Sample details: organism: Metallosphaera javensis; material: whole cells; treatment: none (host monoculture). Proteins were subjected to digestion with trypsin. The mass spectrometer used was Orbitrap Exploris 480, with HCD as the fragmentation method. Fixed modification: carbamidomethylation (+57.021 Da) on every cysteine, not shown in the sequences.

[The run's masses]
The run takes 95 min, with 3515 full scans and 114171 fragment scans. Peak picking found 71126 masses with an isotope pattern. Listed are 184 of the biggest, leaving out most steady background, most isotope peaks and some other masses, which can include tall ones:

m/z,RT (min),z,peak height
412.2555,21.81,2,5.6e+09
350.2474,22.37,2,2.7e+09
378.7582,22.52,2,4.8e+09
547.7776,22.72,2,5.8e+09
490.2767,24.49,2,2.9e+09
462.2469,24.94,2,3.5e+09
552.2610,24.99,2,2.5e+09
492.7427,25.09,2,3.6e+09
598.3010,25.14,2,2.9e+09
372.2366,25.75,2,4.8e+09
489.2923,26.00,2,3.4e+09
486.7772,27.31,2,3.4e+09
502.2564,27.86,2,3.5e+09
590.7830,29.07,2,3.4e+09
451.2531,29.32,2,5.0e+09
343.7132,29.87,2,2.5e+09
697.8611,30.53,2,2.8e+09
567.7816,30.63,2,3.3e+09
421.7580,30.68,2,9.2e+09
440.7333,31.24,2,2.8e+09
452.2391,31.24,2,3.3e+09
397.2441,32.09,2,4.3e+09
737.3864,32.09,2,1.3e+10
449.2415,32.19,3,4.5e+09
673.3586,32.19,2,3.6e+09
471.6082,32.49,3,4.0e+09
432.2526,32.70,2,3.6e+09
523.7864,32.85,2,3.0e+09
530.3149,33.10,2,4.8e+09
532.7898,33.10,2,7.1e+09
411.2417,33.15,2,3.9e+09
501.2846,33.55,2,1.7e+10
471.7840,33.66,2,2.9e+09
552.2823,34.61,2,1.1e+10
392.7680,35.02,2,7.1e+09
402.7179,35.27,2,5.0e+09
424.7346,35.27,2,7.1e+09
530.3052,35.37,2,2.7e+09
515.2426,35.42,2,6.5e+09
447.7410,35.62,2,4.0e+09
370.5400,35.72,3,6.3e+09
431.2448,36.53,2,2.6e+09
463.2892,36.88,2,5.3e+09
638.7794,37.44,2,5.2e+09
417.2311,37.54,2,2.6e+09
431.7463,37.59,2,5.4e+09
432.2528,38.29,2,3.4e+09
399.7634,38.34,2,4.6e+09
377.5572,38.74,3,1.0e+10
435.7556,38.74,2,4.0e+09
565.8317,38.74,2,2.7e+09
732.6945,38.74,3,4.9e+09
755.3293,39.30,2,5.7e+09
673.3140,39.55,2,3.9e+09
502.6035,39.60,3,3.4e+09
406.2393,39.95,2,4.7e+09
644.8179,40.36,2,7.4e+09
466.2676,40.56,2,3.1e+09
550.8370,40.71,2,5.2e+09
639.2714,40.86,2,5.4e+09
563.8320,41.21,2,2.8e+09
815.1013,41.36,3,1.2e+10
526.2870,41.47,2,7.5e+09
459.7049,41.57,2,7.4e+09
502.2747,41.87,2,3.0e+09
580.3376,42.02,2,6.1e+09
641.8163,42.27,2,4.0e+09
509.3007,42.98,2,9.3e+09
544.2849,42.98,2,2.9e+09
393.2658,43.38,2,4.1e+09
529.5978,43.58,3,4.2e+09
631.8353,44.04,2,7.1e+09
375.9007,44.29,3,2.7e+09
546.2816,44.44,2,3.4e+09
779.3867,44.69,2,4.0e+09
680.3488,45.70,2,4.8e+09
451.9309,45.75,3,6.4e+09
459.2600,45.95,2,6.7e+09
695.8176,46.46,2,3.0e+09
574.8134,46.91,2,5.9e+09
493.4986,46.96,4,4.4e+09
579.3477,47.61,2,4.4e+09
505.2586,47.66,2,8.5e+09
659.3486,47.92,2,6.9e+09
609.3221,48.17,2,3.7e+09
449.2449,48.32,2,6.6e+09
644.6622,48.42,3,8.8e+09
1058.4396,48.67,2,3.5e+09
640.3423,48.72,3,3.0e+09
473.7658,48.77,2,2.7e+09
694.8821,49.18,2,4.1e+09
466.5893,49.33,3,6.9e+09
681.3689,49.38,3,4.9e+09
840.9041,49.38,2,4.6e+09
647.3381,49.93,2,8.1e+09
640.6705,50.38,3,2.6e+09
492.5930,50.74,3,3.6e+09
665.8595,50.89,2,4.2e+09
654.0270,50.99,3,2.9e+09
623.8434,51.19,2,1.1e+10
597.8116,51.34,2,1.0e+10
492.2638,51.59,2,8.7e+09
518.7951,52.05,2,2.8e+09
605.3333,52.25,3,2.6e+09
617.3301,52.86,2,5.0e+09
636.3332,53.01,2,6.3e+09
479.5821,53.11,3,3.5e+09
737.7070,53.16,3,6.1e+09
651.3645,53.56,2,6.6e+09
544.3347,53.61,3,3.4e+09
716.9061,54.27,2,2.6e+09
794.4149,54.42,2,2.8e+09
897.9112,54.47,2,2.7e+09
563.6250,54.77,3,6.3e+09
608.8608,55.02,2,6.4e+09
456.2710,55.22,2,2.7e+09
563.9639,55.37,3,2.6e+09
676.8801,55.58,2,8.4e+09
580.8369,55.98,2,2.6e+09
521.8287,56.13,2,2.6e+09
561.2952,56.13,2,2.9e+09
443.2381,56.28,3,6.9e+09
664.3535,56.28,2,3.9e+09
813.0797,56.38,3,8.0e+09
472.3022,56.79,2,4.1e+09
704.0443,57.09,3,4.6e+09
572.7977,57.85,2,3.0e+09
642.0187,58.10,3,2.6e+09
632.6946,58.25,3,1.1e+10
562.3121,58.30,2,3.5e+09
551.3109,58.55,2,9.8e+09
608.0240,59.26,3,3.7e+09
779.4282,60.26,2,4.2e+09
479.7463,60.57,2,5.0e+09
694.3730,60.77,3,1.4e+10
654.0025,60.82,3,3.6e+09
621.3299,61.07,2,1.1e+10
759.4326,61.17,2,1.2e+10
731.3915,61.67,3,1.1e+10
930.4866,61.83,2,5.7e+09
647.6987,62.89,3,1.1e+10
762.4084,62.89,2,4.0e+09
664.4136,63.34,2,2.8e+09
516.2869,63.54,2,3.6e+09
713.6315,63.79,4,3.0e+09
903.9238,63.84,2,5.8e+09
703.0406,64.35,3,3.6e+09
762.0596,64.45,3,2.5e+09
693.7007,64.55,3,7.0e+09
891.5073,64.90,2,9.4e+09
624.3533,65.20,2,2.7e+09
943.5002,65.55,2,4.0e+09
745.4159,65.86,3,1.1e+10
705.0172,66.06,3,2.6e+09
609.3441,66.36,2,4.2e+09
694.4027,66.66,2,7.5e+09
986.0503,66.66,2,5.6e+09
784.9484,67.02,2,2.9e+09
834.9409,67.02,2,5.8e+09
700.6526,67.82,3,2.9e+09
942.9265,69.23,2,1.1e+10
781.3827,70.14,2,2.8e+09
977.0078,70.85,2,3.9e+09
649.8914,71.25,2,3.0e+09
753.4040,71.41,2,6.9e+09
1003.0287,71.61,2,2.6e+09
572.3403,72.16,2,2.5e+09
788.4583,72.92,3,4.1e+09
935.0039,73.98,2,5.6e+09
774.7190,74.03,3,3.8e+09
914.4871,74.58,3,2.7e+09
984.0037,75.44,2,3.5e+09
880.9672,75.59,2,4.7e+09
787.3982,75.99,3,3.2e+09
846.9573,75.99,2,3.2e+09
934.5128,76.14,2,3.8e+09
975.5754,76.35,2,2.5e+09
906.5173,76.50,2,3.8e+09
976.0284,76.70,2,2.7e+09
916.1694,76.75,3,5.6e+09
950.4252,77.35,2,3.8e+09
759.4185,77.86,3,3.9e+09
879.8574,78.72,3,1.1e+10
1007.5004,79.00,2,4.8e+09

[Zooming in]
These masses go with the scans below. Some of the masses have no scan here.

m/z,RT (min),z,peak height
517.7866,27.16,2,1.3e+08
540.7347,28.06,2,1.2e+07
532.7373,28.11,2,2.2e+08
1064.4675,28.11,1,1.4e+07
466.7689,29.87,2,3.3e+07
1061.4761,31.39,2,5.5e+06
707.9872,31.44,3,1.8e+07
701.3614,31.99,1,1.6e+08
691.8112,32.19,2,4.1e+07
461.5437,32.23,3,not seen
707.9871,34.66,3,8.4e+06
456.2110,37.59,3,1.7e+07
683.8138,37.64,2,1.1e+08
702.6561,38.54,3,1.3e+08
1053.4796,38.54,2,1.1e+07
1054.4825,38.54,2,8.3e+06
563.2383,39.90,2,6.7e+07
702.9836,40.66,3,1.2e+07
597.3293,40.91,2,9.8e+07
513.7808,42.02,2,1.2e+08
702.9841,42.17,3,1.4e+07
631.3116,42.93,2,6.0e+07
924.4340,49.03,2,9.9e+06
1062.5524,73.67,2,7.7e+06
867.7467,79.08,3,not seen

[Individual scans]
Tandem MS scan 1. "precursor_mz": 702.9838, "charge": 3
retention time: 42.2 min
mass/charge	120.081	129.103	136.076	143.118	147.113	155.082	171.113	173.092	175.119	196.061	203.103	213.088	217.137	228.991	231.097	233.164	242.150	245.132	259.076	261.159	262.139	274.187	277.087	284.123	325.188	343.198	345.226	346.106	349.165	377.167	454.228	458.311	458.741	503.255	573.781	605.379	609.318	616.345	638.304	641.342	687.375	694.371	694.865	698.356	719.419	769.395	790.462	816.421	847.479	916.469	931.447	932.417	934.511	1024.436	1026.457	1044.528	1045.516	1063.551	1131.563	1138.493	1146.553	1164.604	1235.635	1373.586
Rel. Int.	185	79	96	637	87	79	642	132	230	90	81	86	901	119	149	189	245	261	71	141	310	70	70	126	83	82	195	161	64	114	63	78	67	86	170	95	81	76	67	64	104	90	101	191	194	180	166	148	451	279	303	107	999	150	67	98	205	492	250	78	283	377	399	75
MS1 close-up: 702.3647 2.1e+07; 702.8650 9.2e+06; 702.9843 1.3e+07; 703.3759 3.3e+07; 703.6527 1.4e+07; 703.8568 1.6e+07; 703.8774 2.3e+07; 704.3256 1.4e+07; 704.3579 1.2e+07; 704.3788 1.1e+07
Best candidate: MIVYNNPHNPTGMNFN(deam)DK - 0.70
Interpreted peaks: y1 = 147.11 | y2 = 262.14 | y3 = 377.17 | y9 = 1024.44 | y10 = 1138.49 | b2 = 245.13 | y1-H2O = 129.10 | a2 = 217.14 | immonium F = 120.08 | immonium Y = 136.08

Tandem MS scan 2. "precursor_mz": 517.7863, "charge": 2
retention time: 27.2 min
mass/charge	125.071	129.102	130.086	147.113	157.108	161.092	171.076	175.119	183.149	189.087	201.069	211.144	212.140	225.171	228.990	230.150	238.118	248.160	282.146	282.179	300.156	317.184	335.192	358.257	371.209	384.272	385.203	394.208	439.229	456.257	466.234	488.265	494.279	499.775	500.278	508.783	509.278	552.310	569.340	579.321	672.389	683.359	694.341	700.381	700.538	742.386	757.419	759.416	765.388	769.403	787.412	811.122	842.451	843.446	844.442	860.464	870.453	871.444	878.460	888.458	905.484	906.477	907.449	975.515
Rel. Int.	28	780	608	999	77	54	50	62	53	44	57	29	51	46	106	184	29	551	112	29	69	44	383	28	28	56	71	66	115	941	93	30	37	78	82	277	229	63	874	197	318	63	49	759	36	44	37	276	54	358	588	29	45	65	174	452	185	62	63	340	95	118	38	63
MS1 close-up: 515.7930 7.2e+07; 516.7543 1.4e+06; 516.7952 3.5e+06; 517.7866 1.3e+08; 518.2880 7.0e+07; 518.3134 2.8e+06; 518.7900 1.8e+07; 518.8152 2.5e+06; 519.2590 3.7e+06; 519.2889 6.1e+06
Best candidate: RIADLMSTK - 0.99
Interpreted peaks: y1 = 147.11 | y2 = 248.16 | y3 = 335.19 | y4 = 466.23 | y5 = 579.32 | y6 = 694.34 | y7 = 765.39 | y8 = 878.46 | b4 = 456.26 | b5 = 569.34 | b6 = 700.38 | b7 = 787.41 | b7^2 = 394.21 | b8 = 888.46 | y1-H2O = 129.10 | y1-NH3 = 130.09 | y2-H2O = 230.15 | y3-H2O = 317.18 | y8-H2O = 860.46 | b4-NH3 = 439.23 | b5-NH3 = 552.31 | b6-NH3 = 683.36 | b7-H2O = 769.40 | b7-H2O^2 = 385.20 | b8-H2O = 870.45 | b8-NH3 = 871.44 | a6 = 672.39 | a7 = 759.42 | precursor-H2O^2 = 508.78 | precursor-NH3^2 = 509.28 | int. ST-CO = 161.09 | int. ST-H2O = 171.08 | int. ST = 189.09 | int. IAD = 300.16

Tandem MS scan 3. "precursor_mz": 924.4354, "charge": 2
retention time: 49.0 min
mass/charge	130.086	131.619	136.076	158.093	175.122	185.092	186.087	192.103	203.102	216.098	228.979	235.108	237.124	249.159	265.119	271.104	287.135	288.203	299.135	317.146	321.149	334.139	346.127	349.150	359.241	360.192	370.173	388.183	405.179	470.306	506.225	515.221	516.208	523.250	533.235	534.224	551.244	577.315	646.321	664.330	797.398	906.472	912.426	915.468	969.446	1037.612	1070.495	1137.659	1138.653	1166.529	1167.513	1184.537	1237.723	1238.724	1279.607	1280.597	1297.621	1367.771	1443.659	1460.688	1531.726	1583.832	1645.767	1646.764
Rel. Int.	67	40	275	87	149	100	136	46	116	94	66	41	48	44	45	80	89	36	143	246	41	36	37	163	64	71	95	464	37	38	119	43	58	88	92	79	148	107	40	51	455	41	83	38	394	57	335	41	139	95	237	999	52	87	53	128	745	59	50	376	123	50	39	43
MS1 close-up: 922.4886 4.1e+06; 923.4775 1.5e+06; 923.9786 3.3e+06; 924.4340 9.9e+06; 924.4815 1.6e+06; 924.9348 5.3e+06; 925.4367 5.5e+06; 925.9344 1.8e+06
Best candidate: TTNAYINTGDGYSMALR - 0.99
Interpreted peaks: y1 = 175.12 | y2 = 288.20 | y3 = 359.24 | y5 = 577.32 | y7 = 797.40 | y8 = 912.43 | y9 = 969.45 | y10 = 1070.50 | y11 = 1184.54 | y12 = 1297.62 | y13 = 1460.69 | y14 = 1531.73 | y15 = 1645.77 | b2 = 203.10 | b3 = 317.15 | b4 = 388.18 | b5 = 551.24 | b6 = 664.33 | y1-NH3 = 158.09 | y11-H2O = 1166.53 | y11-NH3 = 1167.51 | y12-H2O = 1279.61 | y12-NH3 = 1280.60 | y13-NH3 = 1443.66 | b2-H2O = 185.09 | b3-H2O = 299.14 | b4-H2O = 370.17 | b5-H2O = 533.24 | b5-NH3 = 534.22 | b6-H2O = 646.32 | a5 = 523.25 | int. NA = 186.09 | int. TN = 216.10 | int. AY = 235.11 | int. TNA = 287.14 | int. NAY = 349.15 | immonium Y = 136.08 | y15 13C = 1646.76

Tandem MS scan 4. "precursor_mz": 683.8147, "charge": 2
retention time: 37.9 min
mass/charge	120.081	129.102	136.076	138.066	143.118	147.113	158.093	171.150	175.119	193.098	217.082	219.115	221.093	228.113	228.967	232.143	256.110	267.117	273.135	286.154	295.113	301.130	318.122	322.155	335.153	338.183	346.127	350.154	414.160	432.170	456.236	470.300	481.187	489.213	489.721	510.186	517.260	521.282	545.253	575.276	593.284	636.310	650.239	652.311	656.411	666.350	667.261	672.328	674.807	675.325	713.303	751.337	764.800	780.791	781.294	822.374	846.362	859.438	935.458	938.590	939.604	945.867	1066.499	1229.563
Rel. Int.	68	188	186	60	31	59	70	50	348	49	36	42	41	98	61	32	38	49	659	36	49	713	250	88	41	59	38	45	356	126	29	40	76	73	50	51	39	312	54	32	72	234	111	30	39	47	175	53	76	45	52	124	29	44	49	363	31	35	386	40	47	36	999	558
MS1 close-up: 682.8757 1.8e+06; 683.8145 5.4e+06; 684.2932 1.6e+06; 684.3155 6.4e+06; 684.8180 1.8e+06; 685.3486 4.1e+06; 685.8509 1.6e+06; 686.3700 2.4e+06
Best candidate: HYMIADDAFAGR - 0.99
Interpreted peaks: y1 = 175.12 | y2 = 232.14 | y5 = 521.28 | y6 = 636.31 | y7 = 751.34 | y8 = 822.37 | y9 = 935.46 | y10 = 1066.50 | y11 = 1229.56 | b2 = 301.13 | b3 = 432.17 | b4 = 545.25 | y1-NH3 = 158.09 | y3-NH3 = 286.15 | b3-H2O = 414.16 | b6-H2O = 713.30 | a2 = 273.14 | a4 = 517.26 | precursor-H2O^2 = 674.81 | int. AF = 219.12 | int. YM-CO = 267.12 | int. YM = 295.11 | immonium F = 120.08 | immonium Y = 136.08

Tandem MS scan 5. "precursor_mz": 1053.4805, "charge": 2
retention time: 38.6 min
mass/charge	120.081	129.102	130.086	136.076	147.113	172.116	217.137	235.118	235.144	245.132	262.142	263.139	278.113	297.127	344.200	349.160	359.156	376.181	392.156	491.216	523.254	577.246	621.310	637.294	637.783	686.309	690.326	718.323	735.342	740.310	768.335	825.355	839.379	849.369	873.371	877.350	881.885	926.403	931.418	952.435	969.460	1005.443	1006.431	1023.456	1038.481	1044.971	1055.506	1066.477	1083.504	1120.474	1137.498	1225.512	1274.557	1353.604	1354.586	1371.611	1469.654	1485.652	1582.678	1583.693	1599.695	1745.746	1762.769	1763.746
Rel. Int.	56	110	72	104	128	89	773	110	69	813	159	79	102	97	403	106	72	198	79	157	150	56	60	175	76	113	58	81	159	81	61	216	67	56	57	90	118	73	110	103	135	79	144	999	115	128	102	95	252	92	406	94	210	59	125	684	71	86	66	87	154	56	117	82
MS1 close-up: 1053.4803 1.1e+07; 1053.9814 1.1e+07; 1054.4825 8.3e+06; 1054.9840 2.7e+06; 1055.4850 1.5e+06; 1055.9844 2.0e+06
Best candidate: MIVYNNPHNPTGMNFNDK - 0.99
Interpreted peaks: y1 = 147.11 | y2 = 262.14 | y3 = 376.18 | y4 = 523.25 | y5 = 637.29 | y6 = 768.34 | y7 = 825.36 | y8 = 926.40 | y9 = 1023.46 | y10 = 1137.50 | y11 = 1274.56 | y11^2 = 637.78 | y12 = 1371.61 | y12^2 = 686.31 | y13 = 1485.65 | y14 = 1599.70 | y15 = 1762.77 | y15^2 = 881.89 | y16^2 = 931.42 | b2 = 245.13 | b3 = 344.20 | b5 = 621.31 | b6 = 735.34 | b8 = 969.46 | b9 = 1083.50 | b13 = 1469.65 | y1-H2O = 129.10 | y1-NH3 = 130.09 | y3-NH3 = 359.16 | y9-H2O = 1005.44 | y9-NH3 = 1006.43 | y10-NH3 = 1120.47 | y12-H2O = 1353.60 | y12-NH3 = 1354.59 | y14-NH3 = 1582.68 | y15-NH3 = 1745.75 | y15-NH3^2 = 873.37 | b6-NH3 = 718.32 | b8-NH3 = 952.44 | b9-NH3 = 1066.48 | a2 = 217.14 | a9 = 1055.51 | precursor-NH3^2 = 1044.97 | int. PH = 235.12 | int. VY-CO = 235.14 | int. VY = 263.14 | int. YN = 278.11 | int. NPH = 349.16 | int. YNN = 392.16 | immonium F = 120.08 | immonium Y = 136.08 | y14-NH3 13C = 1583.69

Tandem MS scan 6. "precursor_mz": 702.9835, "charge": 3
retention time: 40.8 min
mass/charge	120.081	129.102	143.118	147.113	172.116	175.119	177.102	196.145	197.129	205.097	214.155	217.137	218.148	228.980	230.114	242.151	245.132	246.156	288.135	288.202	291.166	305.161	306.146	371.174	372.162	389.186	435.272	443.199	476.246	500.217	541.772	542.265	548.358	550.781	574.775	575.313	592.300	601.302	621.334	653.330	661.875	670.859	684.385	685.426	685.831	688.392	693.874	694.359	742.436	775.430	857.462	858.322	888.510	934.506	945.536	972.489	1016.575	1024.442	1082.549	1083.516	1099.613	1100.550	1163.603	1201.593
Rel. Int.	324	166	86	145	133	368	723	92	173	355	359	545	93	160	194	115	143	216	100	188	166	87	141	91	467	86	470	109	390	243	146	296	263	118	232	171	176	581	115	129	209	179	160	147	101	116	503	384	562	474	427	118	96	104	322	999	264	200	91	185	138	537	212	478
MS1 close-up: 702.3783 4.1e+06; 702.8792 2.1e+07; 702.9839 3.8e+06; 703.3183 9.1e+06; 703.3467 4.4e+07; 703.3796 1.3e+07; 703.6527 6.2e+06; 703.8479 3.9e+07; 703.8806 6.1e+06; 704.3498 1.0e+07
Best candidate: MIVYNNPHNPTGMN(deam)FNDK - 0.20; or MIVYNNPHNPTGMNFN(deam)DK - 0.10
The peaks do not settle the modification site.
Interpreted peaks for the leading candidate: y1 = 147.11 | y9 = 1024.44 | b2 = 245.13 | b9 = 1083.52 | y1-H2O = 129.10 | a2 = 217.14 | immonium F = 120.08

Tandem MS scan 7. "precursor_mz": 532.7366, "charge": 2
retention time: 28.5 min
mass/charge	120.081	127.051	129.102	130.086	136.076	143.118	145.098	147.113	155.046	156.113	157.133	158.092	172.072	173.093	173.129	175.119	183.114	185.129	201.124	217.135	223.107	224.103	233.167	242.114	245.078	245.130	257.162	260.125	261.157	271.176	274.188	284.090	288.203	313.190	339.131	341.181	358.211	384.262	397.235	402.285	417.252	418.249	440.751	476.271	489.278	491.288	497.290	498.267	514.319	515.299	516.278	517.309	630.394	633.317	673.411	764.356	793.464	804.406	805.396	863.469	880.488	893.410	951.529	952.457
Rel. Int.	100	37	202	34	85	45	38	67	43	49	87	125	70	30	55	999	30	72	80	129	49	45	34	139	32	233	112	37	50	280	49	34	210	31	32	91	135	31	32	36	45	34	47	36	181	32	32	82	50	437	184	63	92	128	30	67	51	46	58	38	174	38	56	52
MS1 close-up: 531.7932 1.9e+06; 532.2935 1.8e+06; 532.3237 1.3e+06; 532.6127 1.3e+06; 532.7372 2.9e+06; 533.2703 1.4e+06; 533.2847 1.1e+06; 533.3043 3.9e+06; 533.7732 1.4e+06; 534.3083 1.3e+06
Best candidate: GNEMTDELR - 0.99
Interpreted peaks: y1 = 175.12 | y2 = 288.20 | y3 = 417.25 | y5 = 633.32 | y6 = 764.36 | y7 = 893.41 | b2 = 172.07 | y1-NH3 = 158.09 | y2-NH3 = 271.18 | b2-NH3 = 155.05 | b3-NH3 = 284.09
Probably co-isolated: LASYLDKVR (2+, m/z 532.81): b2 = 185.13 | y2 = 274.19 | y3 = 402.29 | y4 = 517.31 | y5 = 630.39 | y7 = 880.49 | y8 = 951.53

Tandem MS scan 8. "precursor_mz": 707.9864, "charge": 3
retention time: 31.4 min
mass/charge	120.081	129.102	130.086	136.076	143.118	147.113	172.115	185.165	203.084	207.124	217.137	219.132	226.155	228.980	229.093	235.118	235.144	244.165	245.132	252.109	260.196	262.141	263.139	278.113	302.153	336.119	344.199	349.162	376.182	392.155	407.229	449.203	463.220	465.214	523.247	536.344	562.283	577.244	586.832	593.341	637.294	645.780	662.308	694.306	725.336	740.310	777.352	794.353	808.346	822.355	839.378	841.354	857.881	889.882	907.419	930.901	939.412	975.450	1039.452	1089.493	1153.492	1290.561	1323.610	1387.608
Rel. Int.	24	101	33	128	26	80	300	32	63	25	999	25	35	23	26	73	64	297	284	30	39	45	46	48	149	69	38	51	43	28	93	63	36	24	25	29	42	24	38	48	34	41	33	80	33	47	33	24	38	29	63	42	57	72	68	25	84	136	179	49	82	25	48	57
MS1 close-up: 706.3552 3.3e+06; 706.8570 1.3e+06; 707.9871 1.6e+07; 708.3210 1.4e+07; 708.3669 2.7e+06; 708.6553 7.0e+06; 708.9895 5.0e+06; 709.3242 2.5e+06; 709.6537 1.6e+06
Against scan 5, this peptide measures about 15.99 Da heavier. The peaks in common include that scan's b2, b3, y1, y2, y3, y4 and y5. Moved by the same mass, divided by the ion's charge: that scan's y7 to 841.35, y9 to 1039.45, y10 to 1153.49, y11 to 1290.56, y11^2 to 645.78.
Best candidate: MIVYNNPHNPTGM(ox)NFNDK - 0.99
Interpreted peaks: y1 = 147.11 | y2 = 262.14 | y3 = 376.18 | y4 = 523.25 | y5 = 637.29 | y7 = 841.35 | y9 = 1039.45 | y10 = 1153.49 | y10^2 = 577.24 | y11 = 1290.56 | y11^2 = 645.78 | y12 = 1387.61 | y12^2 = 694.31 | y14^2 = 808.35 | y15^2 = 889.88 | y16^2 = 939.41 | b2 = 245.13 | b3 = 344.20 | b16^2 = 930.90 | y1-H2O = 129.10 | y1-NH3 = 130.09 | y7-CH4SO = 777.35 | y9-CH4SO = 975.45 | y10-CH4SO = 1089.49 | y12-CH4SO = 1323.61 | y12-CH4SO^2 = 662.31 | y15-CH4SO^2 = 857.88 | y16-CH4SO^2 = 907.42 | a2 = 217.14 | int. PH-CO = 207.12 | int. NN = 229.09 | int. PH = 235.12 | int. VY-CO = 235.14 | int. HN = 252.11 | int. VY = 263.14 | int. YN = 278.11 | int. NPH = 349.16 | int. YNN = 392.16 | immonium F = 120.08 | immonium Y = 136.08

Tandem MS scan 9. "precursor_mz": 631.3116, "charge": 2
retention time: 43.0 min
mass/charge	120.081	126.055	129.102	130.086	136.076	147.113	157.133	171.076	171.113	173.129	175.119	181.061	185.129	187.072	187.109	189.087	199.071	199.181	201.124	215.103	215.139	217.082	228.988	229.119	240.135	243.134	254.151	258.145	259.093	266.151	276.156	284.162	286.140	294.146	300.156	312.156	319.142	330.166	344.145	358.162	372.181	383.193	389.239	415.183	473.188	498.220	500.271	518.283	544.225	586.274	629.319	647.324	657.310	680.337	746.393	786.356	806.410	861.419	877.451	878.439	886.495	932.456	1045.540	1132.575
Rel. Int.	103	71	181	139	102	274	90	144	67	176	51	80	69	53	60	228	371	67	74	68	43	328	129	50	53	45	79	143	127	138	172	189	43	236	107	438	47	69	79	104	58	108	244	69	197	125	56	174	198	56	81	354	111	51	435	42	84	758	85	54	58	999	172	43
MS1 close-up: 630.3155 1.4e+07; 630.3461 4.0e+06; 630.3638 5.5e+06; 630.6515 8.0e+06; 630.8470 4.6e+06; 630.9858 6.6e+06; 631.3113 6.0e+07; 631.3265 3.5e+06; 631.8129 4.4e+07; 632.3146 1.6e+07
Best candidate: ESIADVEEIEK - 0.99
Interpreted peaks: y1 = 147.11 | y2 = 276.16 | y3 = 389.24 | y4 = 518.28 | y5 = 647.32 | y6 = 746.39 | y7 = 861.42 | y8 = 932.46 | y9 = 1045.54 | y10 = 1132.58 | b2 = 217.08 | b3 = 330.17 | y1-H2O = 129.10 | y1-NH3 = 130.09 | y2-H2O = 258.15 | y4-H2O = 500.27 | y5-H2O = 629.32 | b2-H2O = 199.07 | b3-H2O = 312.16 | b4-H2O = 383.19 | b5-H2O = 498.22 | a2 = 189.09 | int. IA-CO = 157.13 | int. SI-CO = 173.13 | int. IA = 185.13 | int. AD = 187.07 | int. DV-CO = 187.11 | int. SI = 201.12 | int. DV = 215.10 | int. EI-CO = 215.14 | int. VE = 229.12 | int. EI = 243.13 | int. EE = 259.09 | int. ADV = 286.14 | int. IAD = 300.16 | int. DVE = 344.15 | int. VEE = 358.16 | int. ADVE = 415.18 | int. DVEE = 473.19

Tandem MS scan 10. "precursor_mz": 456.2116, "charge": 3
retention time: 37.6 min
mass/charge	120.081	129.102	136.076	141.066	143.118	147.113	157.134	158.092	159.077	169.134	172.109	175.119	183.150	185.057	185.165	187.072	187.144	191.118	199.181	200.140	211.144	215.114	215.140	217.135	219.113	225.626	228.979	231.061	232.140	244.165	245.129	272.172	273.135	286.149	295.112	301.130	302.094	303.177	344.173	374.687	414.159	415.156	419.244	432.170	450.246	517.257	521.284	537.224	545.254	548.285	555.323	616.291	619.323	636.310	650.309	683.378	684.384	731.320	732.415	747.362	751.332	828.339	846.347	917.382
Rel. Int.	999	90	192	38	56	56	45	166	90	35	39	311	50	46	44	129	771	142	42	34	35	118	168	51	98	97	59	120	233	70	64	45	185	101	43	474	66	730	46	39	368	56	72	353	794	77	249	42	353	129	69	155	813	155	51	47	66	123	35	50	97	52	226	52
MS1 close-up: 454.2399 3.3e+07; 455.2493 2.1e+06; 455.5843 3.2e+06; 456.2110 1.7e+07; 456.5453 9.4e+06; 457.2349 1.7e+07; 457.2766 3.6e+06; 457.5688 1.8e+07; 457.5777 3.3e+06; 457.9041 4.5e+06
The same neutral mass as scan 4, at another charge and at about the same time. Recurring here: scan 4's b2, b3, b4, y1, y2, y5, y6 and y7.
Best candidate: HYMIADDAFAGR - 0.99
Interpreted peaks: y1 = 175.12 | y2 = 232.14 | y3 = 303.18 | y4 = 450.25 | y4^2 = 225.63 | y5 = 521.28 | y6 = 636.31 | y7 = 751.33 | b2 = 301.13 | b3 = 432.17 | b4 = 545.25 | b5 = 616.29 | b6 = 731.32 | b7 = 846.35 | b8 = 917.38 | y1-NH3 = 158.09 | y2-NH3 = 215.11 | y3-NH3 = 286.15 | b3-H2O = 414.16 | b7-H2O = 828.34 | a4 = 517.26 | int. AD-CO = 159.08 | int. AD = 187.07 | int. AF-CO = 191.12 | int. AF = 219.11 | int. DD = 231.06 | int. YM = 295.11 | immonium F = 120.08 | immonium Y = 136.08

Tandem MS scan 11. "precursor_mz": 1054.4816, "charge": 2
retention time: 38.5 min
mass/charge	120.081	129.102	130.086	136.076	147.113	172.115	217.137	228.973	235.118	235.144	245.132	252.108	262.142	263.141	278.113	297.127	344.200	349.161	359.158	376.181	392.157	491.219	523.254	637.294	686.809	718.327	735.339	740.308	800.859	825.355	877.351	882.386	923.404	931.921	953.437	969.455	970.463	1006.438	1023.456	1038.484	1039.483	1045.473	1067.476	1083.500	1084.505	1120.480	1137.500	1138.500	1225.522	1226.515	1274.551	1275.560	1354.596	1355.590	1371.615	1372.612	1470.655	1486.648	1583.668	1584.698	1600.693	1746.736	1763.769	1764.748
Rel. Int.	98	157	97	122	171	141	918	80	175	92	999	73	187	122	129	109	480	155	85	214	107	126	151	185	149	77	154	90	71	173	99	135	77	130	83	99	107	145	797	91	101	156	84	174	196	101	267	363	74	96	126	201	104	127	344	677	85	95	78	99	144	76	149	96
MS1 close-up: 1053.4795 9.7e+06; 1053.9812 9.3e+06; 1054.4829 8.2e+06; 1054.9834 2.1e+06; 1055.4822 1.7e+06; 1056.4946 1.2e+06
Best candidate: MIVYNNPHN(deam)PTGMNFNDK picked at isotope +1 - 0.90
Interpreted peaks: y1 = 147.11 | y2 = 262.14 | y3 = 376.18 | y4 = 523.25 | y5 = 637.29 | y7 = 825.36 | y9 = 1023.46 | y10 = 1138.50 | y11 = 1275.56 | y12 = 1372.61 | y12^2 = 686.81 | y13 = 1486.65 | y14 = 1600.69 | y14^2 = 800.86 | y15 = 1763.77 | y15^2 = 882.39 | y16^2 = 931.92 | b2 = 245.13 | b3 = 344.20 | b6 = 735.34 | b8 = 969.46 | b9 = 1084.51 | b13 = 1470.66 | b14 = 1584.70 | b16^2 = 923.40 | y1-H2O = 129.10 | y1-NH3 = 130.09 | y3-NH3 = 359.16 | y9-NH3 = 1006.44 | y10-H2O = 1120.48 | y12-H2O = 1354.60 | y12-NH3 = 1355.59 | y14-NH3 = 1583.67 | y15-NH3 = 1746.74 | b6-NH3 = 718.33 | b9-NH3 = 1067.48 | a2 = 217.14 | precursor-NH3^2 = 1045.47 | int. VY-CO = 235.14 | int. VY = 263.14 | int. YN = 278.11 | int. YNN = 392.16 | immonium F = 120.08 | immonium Y = 136.08 | b8 13C = 970.46

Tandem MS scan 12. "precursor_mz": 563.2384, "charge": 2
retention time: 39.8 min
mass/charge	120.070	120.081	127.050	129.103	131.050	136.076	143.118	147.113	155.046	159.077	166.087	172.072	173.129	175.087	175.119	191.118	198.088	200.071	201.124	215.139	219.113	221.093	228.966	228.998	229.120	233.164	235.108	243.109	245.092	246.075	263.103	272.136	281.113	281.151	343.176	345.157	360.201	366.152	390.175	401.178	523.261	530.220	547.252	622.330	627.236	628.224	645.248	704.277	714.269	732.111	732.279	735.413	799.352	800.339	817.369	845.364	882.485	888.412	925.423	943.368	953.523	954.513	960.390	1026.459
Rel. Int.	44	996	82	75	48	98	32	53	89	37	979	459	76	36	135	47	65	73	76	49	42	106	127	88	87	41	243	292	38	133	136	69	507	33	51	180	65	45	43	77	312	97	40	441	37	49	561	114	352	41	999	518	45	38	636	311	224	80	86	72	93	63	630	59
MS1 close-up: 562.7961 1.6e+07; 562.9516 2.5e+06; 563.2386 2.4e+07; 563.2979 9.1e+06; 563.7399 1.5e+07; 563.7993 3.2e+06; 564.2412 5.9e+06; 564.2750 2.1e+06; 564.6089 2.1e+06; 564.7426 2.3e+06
Best candidate: RDEEDSIDF - 0.99
Interpreted peaks: y1 = 166.09 | y2 = 281.11 | b2 = 272.14 | b3 = 401.18 | b4 = 530.22 | b5 = 645.25 | b6 = 732.28 | b7 = 845.36 | b8 = 960.39 | y2-H2O = 263.10 | b5-H2O = 627.24 | b5-NH3 = 628.22 | b6-H2O = 714.27 | b8-NH3 = 943.37 | a7 = 817.37 | int. SI-CO = 173.13 | int. SI = 201.12 | int. ID = 229.12 | immonium F = 120.08

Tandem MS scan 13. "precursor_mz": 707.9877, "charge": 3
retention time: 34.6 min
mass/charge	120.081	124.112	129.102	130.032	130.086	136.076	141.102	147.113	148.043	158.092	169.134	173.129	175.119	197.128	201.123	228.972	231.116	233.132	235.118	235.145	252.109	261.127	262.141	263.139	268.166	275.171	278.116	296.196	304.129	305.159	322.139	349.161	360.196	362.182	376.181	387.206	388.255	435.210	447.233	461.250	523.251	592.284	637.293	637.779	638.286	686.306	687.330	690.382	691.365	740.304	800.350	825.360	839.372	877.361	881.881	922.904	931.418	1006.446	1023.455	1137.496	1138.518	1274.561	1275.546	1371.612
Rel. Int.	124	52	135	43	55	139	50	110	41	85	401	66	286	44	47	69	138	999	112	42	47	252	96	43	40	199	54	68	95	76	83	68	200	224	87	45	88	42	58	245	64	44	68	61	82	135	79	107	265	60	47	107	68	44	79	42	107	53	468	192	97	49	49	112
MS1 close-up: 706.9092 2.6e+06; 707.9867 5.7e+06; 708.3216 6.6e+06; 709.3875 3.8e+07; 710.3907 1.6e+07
Same precursor as scan 8, but 3 min later. A modification may sit on another residue here, which would move the fragments between the two sites. Recurring here: scan 8's y1, y2 and y3.
Best candidate: M(ox)IVYNNPHNPTGMNFNDK - 0.99
Interpreted peaks: y1 = 147.11 | y2 = 262.14 | y3 = 376.18 | y7 = 825.36 | y9 = 1023.46 | y10 = 1137.50 | y11 = 1274.56 | y11^2 = 637.78 | y12 = 1371.61 | y12^2 = 686.31 | y15^2 = 881.88 | y16^2 = 931.42 | b2 = 261.13 | b3 = 360.20 | b4 = 523.25 | b5 = 637.29 | b14^2 = 800.35 | y1-H2O = 129.10 | y1-NH3 = 130.09 | y16-NH3^2 = 922.90 | b2-CH4SO = 197.13 | b3-CH4SO = 296.20 | a2 = 233.13 | int. PH = 235.12 | int. VY-CO = 235.15 | int. HN = 252.11 | int. VY = 263.14 | int. NPH = 349.16 | immonium F = 120.08 | immonium Y = 136.08

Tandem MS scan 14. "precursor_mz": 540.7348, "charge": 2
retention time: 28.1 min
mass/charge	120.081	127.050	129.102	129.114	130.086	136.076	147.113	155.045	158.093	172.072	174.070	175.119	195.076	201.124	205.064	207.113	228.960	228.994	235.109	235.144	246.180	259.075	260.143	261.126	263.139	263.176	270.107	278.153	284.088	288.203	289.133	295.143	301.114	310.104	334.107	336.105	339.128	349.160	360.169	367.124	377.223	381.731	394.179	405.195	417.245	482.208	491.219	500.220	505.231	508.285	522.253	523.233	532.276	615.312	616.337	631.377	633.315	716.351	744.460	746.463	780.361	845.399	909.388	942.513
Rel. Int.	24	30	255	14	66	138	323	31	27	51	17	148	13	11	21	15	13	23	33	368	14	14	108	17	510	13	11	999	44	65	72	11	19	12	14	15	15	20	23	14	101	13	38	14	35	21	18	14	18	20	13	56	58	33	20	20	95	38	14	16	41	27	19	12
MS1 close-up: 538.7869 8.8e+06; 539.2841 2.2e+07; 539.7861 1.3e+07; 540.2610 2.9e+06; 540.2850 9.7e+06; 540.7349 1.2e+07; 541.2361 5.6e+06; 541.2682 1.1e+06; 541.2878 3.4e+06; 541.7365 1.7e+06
Against scan 7, this peptide measures about 16.00 Da heavier. Recurring here: that scan's b2, y1, y2, y3 and y5. Shifted by that mass: scan 7's y6 to 780.36, y7 to 909.39.
Best candidate: GNEM(ox)TDELR - 0.99
Interpreted peaks: y1 = 175.12 | y2 = 288.20 | y3 = 417.25 | y4 = 532.28 | y5 = 633.32 | y6 = 780.36 | y7 = 909.39 | b2 = 172.07 | b3 = 301.11 | y1-NH3 = 158.09 | y5-H2O = 615.31 | y7-CH4SO = 845.40 | b2-NH3 = 155.05 | b3-NH3 = 284.09 | immonium R = 129.11

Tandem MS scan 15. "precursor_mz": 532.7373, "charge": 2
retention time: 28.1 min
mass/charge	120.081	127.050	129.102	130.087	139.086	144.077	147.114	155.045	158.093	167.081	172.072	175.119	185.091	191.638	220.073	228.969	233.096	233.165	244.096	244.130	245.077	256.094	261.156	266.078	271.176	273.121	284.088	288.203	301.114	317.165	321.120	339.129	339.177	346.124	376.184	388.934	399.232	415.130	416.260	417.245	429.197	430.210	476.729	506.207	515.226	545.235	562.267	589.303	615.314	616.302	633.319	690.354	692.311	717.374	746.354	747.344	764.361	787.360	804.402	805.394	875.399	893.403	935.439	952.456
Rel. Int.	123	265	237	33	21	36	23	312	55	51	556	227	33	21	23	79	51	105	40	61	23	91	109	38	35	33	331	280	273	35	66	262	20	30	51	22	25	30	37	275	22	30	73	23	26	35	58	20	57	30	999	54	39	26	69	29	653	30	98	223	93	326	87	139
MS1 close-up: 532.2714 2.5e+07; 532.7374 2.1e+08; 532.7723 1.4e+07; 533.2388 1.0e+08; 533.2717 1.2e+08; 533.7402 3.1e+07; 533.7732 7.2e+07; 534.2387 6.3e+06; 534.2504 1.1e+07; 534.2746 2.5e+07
The same precursor as scan 7 and at about the same time. Recurring here: scan 7's b2, y1, y2, y3, y5, y6 and y7.
Best candidate: GNEMTDELR - 0.99
Interpreted peaks: y1 = 175.12 | y2 = 288.20 | y3 = 417.25 | y5 = 633.32 | y5^2 = 317.17 | y6 = 764.36 | y7 = 893.40 | b2 = 172.07 | b3 = 301.11 | y1-NH3 = 158.09 | y2-NH3 = 271.18 | y3-H2O = 399.23 | y5-H2O = 615.31 | y6-H2O = 746.35 | y7-H2O = 875.40 | b2-NH3 = 155.05 | b3-NH3 = 284.09 | b4-NH3 = 415.13 | a2 = 144.08 | a3 = 273.12 | int. MT = 233.10 | int. DE = 245.08 | int. TDE = 346.12

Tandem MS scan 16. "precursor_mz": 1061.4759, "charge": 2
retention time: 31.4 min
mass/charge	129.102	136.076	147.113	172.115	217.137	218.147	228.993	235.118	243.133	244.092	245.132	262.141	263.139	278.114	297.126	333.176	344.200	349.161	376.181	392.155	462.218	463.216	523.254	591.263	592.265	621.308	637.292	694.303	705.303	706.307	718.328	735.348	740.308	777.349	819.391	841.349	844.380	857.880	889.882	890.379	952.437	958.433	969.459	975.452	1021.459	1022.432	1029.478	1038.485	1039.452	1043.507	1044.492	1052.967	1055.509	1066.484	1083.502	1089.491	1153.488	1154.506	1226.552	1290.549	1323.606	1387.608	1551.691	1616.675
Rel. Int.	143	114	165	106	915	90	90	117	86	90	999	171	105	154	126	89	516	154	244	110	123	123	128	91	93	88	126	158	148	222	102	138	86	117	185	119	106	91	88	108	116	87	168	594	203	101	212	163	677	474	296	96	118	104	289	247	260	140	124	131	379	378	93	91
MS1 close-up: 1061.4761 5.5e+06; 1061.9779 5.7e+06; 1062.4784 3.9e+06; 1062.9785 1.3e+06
The same neutral mass as scan 8, at another charge and at about the same time. Recurring here: scan 8's y5, y7, y9, y10, y11, y12, y12^2 and y15^2.
Best candidate: MIVYNNPHNPTGM(ox)NFNDK - 0.99
Interpreted peaks: y1 = 147.11 | y2 = 262.14 | y3 = 376.18 | y4 = 523.25 | y5 = 637.29 | y7 = 841.35 | y9 = 1039.45 | y10 = 1153.49 | y11 = 1290.55 | y12 = 1387.61 | y12^2 = 694.30 | y15^2 = 889.88 | b2 = 245.13 | b3 = 344.20 | b5 = 621.31 | b6 = 735.35 | b8 = 969.46 | b9 = 1083.50 | y1-H2O = 129.10 | y7-CH4SO = 777.35 | y9-CH4SO = 975.45 | y9-NH3 = 1022.43 | y10-CH4SO = 1089.49 | y11-CH4SO = 1226.55 | y12-CH4SO = 1323.61 | y14-CH4SO = 1551.69 | y15-CH4SO^2 = 857.88 | b6-NH3 = 718.33 | b8-NH3 = 952.44 | b9-NH3 = 1066.48 | a2 = 217.14 | a9 = 1055.51 | precursor-CH4SO^2 = 1029.48 | precursor-NH3^2 = 1052.97 | int. PH = 235.12 | int. VY = 263.14 | int. YN = 278.11 | int. NPH = 349.16 | int. YNN = 392.16 | immonium Y = 136.08 | y15^2 13C = 890.38

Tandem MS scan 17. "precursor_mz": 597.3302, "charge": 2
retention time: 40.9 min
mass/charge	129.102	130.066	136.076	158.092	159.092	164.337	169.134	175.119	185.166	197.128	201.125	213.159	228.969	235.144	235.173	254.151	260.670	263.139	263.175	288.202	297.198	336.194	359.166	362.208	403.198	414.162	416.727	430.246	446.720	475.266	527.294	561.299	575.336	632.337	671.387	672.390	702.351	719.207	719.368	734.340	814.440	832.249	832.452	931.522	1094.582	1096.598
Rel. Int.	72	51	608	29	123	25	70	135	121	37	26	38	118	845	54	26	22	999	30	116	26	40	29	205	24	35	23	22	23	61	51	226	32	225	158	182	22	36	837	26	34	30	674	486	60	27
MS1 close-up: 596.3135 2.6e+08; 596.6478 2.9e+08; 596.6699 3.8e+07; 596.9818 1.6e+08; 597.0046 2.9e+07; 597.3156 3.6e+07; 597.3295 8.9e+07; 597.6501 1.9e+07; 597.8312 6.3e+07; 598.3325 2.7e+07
Best candidate: no reliable match

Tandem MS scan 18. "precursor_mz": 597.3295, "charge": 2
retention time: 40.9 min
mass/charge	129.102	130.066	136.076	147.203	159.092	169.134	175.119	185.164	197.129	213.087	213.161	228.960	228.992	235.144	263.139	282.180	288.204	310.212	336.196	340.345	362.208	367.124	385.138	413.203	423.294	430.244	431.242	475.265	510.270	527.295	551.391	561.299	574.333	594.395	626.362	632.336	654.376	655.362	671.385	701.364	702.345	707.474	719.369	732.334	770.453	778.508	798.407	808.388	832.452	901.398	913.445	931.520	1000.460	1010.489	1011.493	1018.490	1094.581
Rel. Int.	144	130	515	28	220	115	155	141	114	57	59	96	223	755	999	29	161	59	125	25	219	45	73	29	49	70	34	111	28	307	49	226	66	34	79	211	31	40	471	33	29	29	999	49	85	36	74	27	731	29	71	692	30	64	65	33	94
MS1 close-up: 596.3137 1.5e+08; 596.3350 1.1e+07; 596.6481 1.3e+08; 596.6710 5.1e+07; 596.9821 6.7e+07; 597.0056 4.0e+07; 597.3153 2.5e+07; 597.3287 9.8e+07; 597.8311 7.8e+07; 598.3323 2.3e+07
Best candidate: not identified

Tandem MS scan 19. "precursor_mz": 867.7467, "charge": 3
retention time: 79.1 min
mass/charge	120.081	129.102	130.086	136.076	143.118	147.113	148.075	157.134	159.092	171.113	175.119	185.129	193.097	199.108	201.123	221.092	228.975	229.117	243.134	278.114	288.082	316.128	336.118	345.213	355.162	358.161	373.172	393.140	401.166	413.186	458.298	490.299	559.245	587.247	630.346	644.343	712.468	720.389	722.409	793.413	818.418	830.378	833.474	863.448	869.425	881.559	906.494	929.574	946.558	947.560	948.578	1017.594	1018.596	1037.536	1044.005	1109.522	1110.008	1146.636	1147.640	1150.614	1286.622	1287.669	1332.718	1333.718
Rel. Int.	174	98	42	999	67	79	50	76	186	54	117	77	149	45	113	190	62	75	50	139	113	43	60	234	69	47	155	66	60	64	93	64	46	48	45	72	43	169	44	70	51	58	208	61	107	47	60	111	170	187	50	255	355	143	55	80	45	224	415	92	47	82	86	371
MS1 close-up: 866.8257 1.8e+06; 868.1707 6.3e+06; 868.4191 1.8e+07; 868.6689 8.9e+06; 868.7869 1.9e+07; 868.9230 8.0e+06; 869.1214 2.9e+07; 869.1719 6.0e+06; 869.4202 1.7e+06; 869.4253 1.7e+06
Best candidate: ALAQMDMDSMINLMMKFAE(me)LQR - 0.20; or ALAQMDMDSMINLMMK(me)FAELQR - 0.15
The peaks do not settle the modification site.
Interpreted peaks for the leading candidate: y1 = 175.12 | y5 = 630.35 | y14^2 = 863.45 | y17^2 = 1044.01 | y18^2 = 1109.52 | b2 = 185.13 | a2 = 157.13 | immonium F = 120.08

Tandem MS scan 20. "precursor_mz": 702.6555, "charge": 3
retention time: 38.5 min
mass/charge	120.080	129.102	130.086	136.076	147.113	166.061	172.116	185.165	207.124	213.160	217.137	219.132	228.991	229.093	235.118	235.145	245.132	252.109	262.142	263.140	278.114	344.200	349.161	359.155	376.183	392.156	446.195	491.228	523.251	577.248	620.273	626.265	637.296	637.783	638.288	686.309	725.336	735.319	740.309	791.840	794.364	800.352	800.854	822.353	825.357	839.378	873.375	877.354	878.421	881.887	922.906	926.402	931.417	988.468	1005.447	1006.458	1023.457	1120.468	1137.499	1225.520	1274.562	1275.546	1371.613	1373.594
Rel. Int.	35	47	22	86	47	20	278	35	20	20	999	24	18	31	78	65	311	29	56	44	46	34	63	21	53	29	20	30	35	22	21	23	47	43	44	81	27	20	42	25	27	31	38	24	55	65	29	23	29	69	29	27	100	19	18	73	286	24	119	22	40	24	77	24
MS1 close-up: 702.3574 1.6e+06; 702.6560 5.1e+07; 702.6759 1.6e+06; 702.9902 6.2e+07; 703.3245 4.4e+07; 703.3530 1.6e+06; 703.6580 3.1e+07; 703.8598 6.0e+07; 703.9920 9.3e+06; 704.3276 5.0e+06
Same neutral mass as scan 5, at another charge and at about the same time. Shared peaks include that scan's y9, y10, y11, y11^2, y12, y12^2, y15^2 and y16^2.
Best candidate: MIVYNNPHNPTGMNFNDK - 0.99
Interpreted peaks: y1 = 147.11 | y2 = 262.14 | y3 = 376.18 | y4 = 523.25 | y5 = 637.30 | y7 = 825.36 | y8 = 926.40 | y9 = 1023.46 | y10 = 1137.50 | y11 = 1274.56 | y11^2 = 637.78 | y12 = 1371.61 | y12^2 = 686.31 | y14^2 = 800.35 | y15^2 = 881.89 | y16^2 = 931.42 | b2 = 245.13 | b3 = 344.20 | b16^2 = 922.91 | y1-H2O = 129.10 | y1-NH3 = 130.09 | y3-NH3 = 359.16 | y5-NH3 = 620.27 | y9-H2O = 1005.45 | y10-NH3 = 1120.47 | y14-NH3^2 = 791.84 | y15-NH3^2 = 873.38 | a2 = 217.14 | int. IV-CO = 185.17 | int. PH-CO = 207.12 | int. IV = 213.16 | int. NN = 229.09 | int. PH = 235.12 | int. VY-CO = 235.15 | int. HN = 252.11 | int. VY = 263.14 | int. YN = 278.11 | int. NPH = 349.16 | int. YNN = 392.16 | int. VYNN = 491.23 | immonium F = 120.08 | immonium Y = 136.08 | y11^2 13C = 638.29 | y14^2 13C = 800.85

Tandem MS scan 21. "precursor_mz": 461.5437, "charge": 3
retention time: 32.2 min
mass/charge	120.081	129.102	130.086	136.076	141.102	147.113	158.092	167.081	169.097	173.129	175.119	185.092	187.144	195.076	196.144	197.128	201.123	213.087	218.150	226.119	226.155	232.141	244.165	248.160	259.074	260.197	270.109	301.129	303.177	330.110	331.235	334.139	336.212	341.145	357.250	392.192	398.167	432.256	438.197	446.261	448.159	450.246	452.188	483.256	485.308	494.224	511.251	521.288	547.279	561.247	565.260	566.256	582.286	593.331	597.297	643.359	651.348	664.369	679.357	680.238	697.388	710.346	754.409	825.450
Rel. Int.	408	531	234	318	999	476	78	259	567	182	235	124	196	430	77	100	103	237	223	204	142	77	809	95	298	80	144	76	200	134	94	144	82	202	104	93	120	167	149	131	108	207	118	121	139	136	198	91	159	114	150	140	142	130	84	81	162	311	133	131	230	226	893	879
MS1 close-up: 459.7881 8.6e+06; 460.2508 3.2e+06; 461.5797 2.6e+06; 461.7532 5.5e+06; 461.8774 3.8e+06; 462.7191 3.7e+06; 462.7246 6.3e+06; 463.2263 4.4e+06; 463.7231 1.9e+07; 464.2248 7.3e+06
Against scan 4, this peptide measures about 15.99 Da heavier. Recurring here: scan 4's b2, y1, y2 and y5. Shifted by that mass: that scan's b3 to 448.16, b4 to 561.25.
Best candidate: HYM(ox)IADDAFAGR - 0.90
Interpreted peaks: y1 = 175.12 | y2 = 232.14 | y3 = 303.18 | y4 = 450.25 | y5 = 521.29 | b2 = 301.13 | b3 = 448.16 | b4 = 561.25 | y1-NH3 = 158.09 | immonium F = 120.08 | immonium Y = 136.08

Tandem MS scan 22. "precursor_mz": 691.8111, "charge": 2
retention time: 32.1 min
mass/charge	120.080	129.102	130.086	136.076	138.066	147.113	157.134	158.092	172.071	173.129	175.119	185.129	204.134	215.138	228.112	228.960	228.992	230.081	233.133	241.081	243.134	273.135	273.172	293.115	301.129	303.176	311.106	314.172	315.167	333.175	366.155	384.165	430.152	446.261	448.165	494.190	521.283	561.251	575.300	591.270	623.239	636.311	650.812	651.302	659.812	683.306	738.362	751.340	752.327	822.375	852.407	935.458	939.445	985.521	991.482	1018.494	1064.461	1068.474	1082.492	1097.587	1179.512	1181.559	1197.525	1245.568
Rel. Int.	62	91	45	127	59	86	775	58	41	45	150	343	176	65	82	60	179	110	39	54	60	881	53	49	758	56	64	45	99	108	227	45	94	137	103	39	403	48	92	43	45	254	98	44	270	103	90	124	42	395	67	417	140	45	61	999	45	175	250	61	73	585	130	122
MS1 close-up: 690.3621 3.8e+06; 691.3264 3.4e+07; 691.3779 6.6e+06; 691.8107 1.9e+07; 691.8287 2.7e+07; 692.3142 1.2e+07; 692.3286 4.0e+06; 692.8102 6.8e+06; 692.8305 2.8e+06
The same neutral mass as scan 21, in a different charge state and at about the same time. Recurring here: scan 21's b2, b3, b4, y1, y3 and y5.
Best candidate: HYM(ox)IADDAFAGR - 0.99
Interpreted peaks: y1 = 175.12 | y3 = 303.18 | y5 = 521.28 | y6 = 636.31 | y7 = 751.34 | y8 = 822.38 | y9 = 935.46 | y10 = 1082.49 | y11 = 1245.57 | b2 = 301.13 | b3 = 448.17 | b4 = 561.25 | y1-NH3 = 158.09 | y10-CH4SO = 1018.49 | y11-CH4SO = 1181.56 | b3-CH4SO = 384.17 | b3-H2O = 430.15 | a2 = 273.14 | precursor-CH4SO^2 = 659.81 | int. YM(ox) = 311.11 | immonium F = 120.08 | immonium Y = 136.08
Probably co-isolated: ALEESNYELEGK (2+, m/z 691.33): y1 = 147.11 | b2 = 185.13 | y2 = 204.13 | b3 = 314.17 | y3 = 333.18 | y4 = 446.26 | y5 = 575.30 | y6 = 738.36 | y7 = 852.41 | y8 = 939.45 | y10 = 1197.53

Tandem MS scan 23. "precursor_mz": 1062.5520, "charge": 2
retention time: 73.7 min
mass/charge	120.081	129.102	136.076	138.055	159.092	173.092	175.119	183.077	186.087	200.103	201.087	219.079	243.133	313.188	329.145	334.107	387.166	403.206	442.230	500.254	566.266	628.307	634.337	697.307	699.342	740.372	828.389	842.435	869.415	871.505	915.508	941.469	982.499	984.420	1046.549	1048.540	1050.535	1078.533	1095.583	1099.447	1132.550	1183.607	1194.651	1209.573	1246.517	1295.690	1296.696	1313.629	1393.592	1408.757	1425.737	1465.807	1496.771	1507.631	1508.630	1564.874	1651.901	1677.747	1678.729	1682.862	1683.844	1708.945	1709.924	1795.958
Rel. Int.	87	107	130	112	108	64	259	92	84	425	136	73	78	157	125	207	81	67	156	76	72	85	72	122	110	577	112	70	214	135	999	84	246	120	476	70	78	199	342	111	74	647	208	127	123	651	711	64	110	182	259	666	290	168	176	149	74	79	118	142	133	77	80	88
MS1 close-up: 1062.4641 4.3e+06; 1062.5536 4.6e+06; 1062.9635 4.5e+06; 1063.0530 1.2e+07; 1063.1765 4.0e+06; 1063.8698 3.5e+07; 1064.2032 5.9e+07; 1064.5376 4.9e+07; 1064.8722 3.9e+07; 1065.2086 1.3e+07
Best candidate: AQLEWAELHMPALMSIQR - 0.90
Interpreted peaks: y1 = 175.12 | y5 = 634.34 | y8 = 915.51 | y9 = 1046.55 | y10 = 1183.61 | y11 = 1296.70 | y12 = 1425.74 | y13 = 1496.77 | y14 = 1682.86 | b2 = 200.10 | b3 = 313.19 | b4 = 442.23 | b5 = 628.31 | b6 = 699.34 | b7 = 828.39 | b8 = 941.47 | b9 = 1078.53 | b10 = 1209.57 | y13-NH3^2 = 740.37 | b2-NH3 = 183.08 | a9 = 1050.54 | int. AE-CO = 173.09 | int. AE = 201.09 | int. MS = 219.08 | int. LE = 243.13 | int. EWA = 387.17 | int. LEWA = 500.25 | immonium W = 159.09

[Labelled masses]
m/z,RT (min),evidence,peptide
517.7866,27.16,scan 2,RIADLMSTK
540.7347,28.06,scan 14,GNEM(ox)TDELR
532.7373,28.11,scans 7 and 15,GNEMTDELR
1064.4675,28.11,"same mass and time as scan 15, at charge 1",GNEMTDELR
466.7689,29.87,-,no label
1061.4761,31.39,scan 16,MIVYNNPHNPTGM(ox)NFNDK
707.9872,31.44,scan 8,MIVYNNPHNPTGM(ox)NFNDK
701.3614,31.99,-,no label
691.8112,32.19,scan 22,HYM(ox)IADDAFAGR
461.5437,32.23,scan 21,HYM(ox)IADDAFAGR
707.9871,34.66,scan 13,M(ox)IVYNNPHNPTGMNFNDK
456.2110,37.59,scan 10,HYMIADDAFAGR
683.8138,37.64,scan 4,HYMIADDAFAGR
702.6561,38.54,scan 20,MIVYNNPHNPTGMNFNDK
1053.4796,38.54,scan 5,MIVYNNPHNPTGMNFNDK
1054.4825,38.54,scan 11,MIVYNNPHN(deam)PTGMNFNDK picked at isotope +1
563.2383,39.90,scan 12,RDEEDSIDF
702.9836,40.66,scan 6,MIVYNNPHNPTGMN(deam)FNDK (only a guess)
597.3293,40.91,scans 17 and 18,no label
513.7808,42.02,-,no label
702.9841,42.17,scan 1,MIVYNNPHNPTGMNFN(deam)DK (uncertain)
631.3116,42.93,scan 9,ESIADVEEIEK
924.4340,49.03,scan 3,TTNAYINTGDGYSMALR
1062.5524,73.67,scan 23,AQLEWAELHMPALMSIQR
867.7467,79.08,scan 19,ALAQMDMDSMINLMMKFAE(me)LQR (only a guess)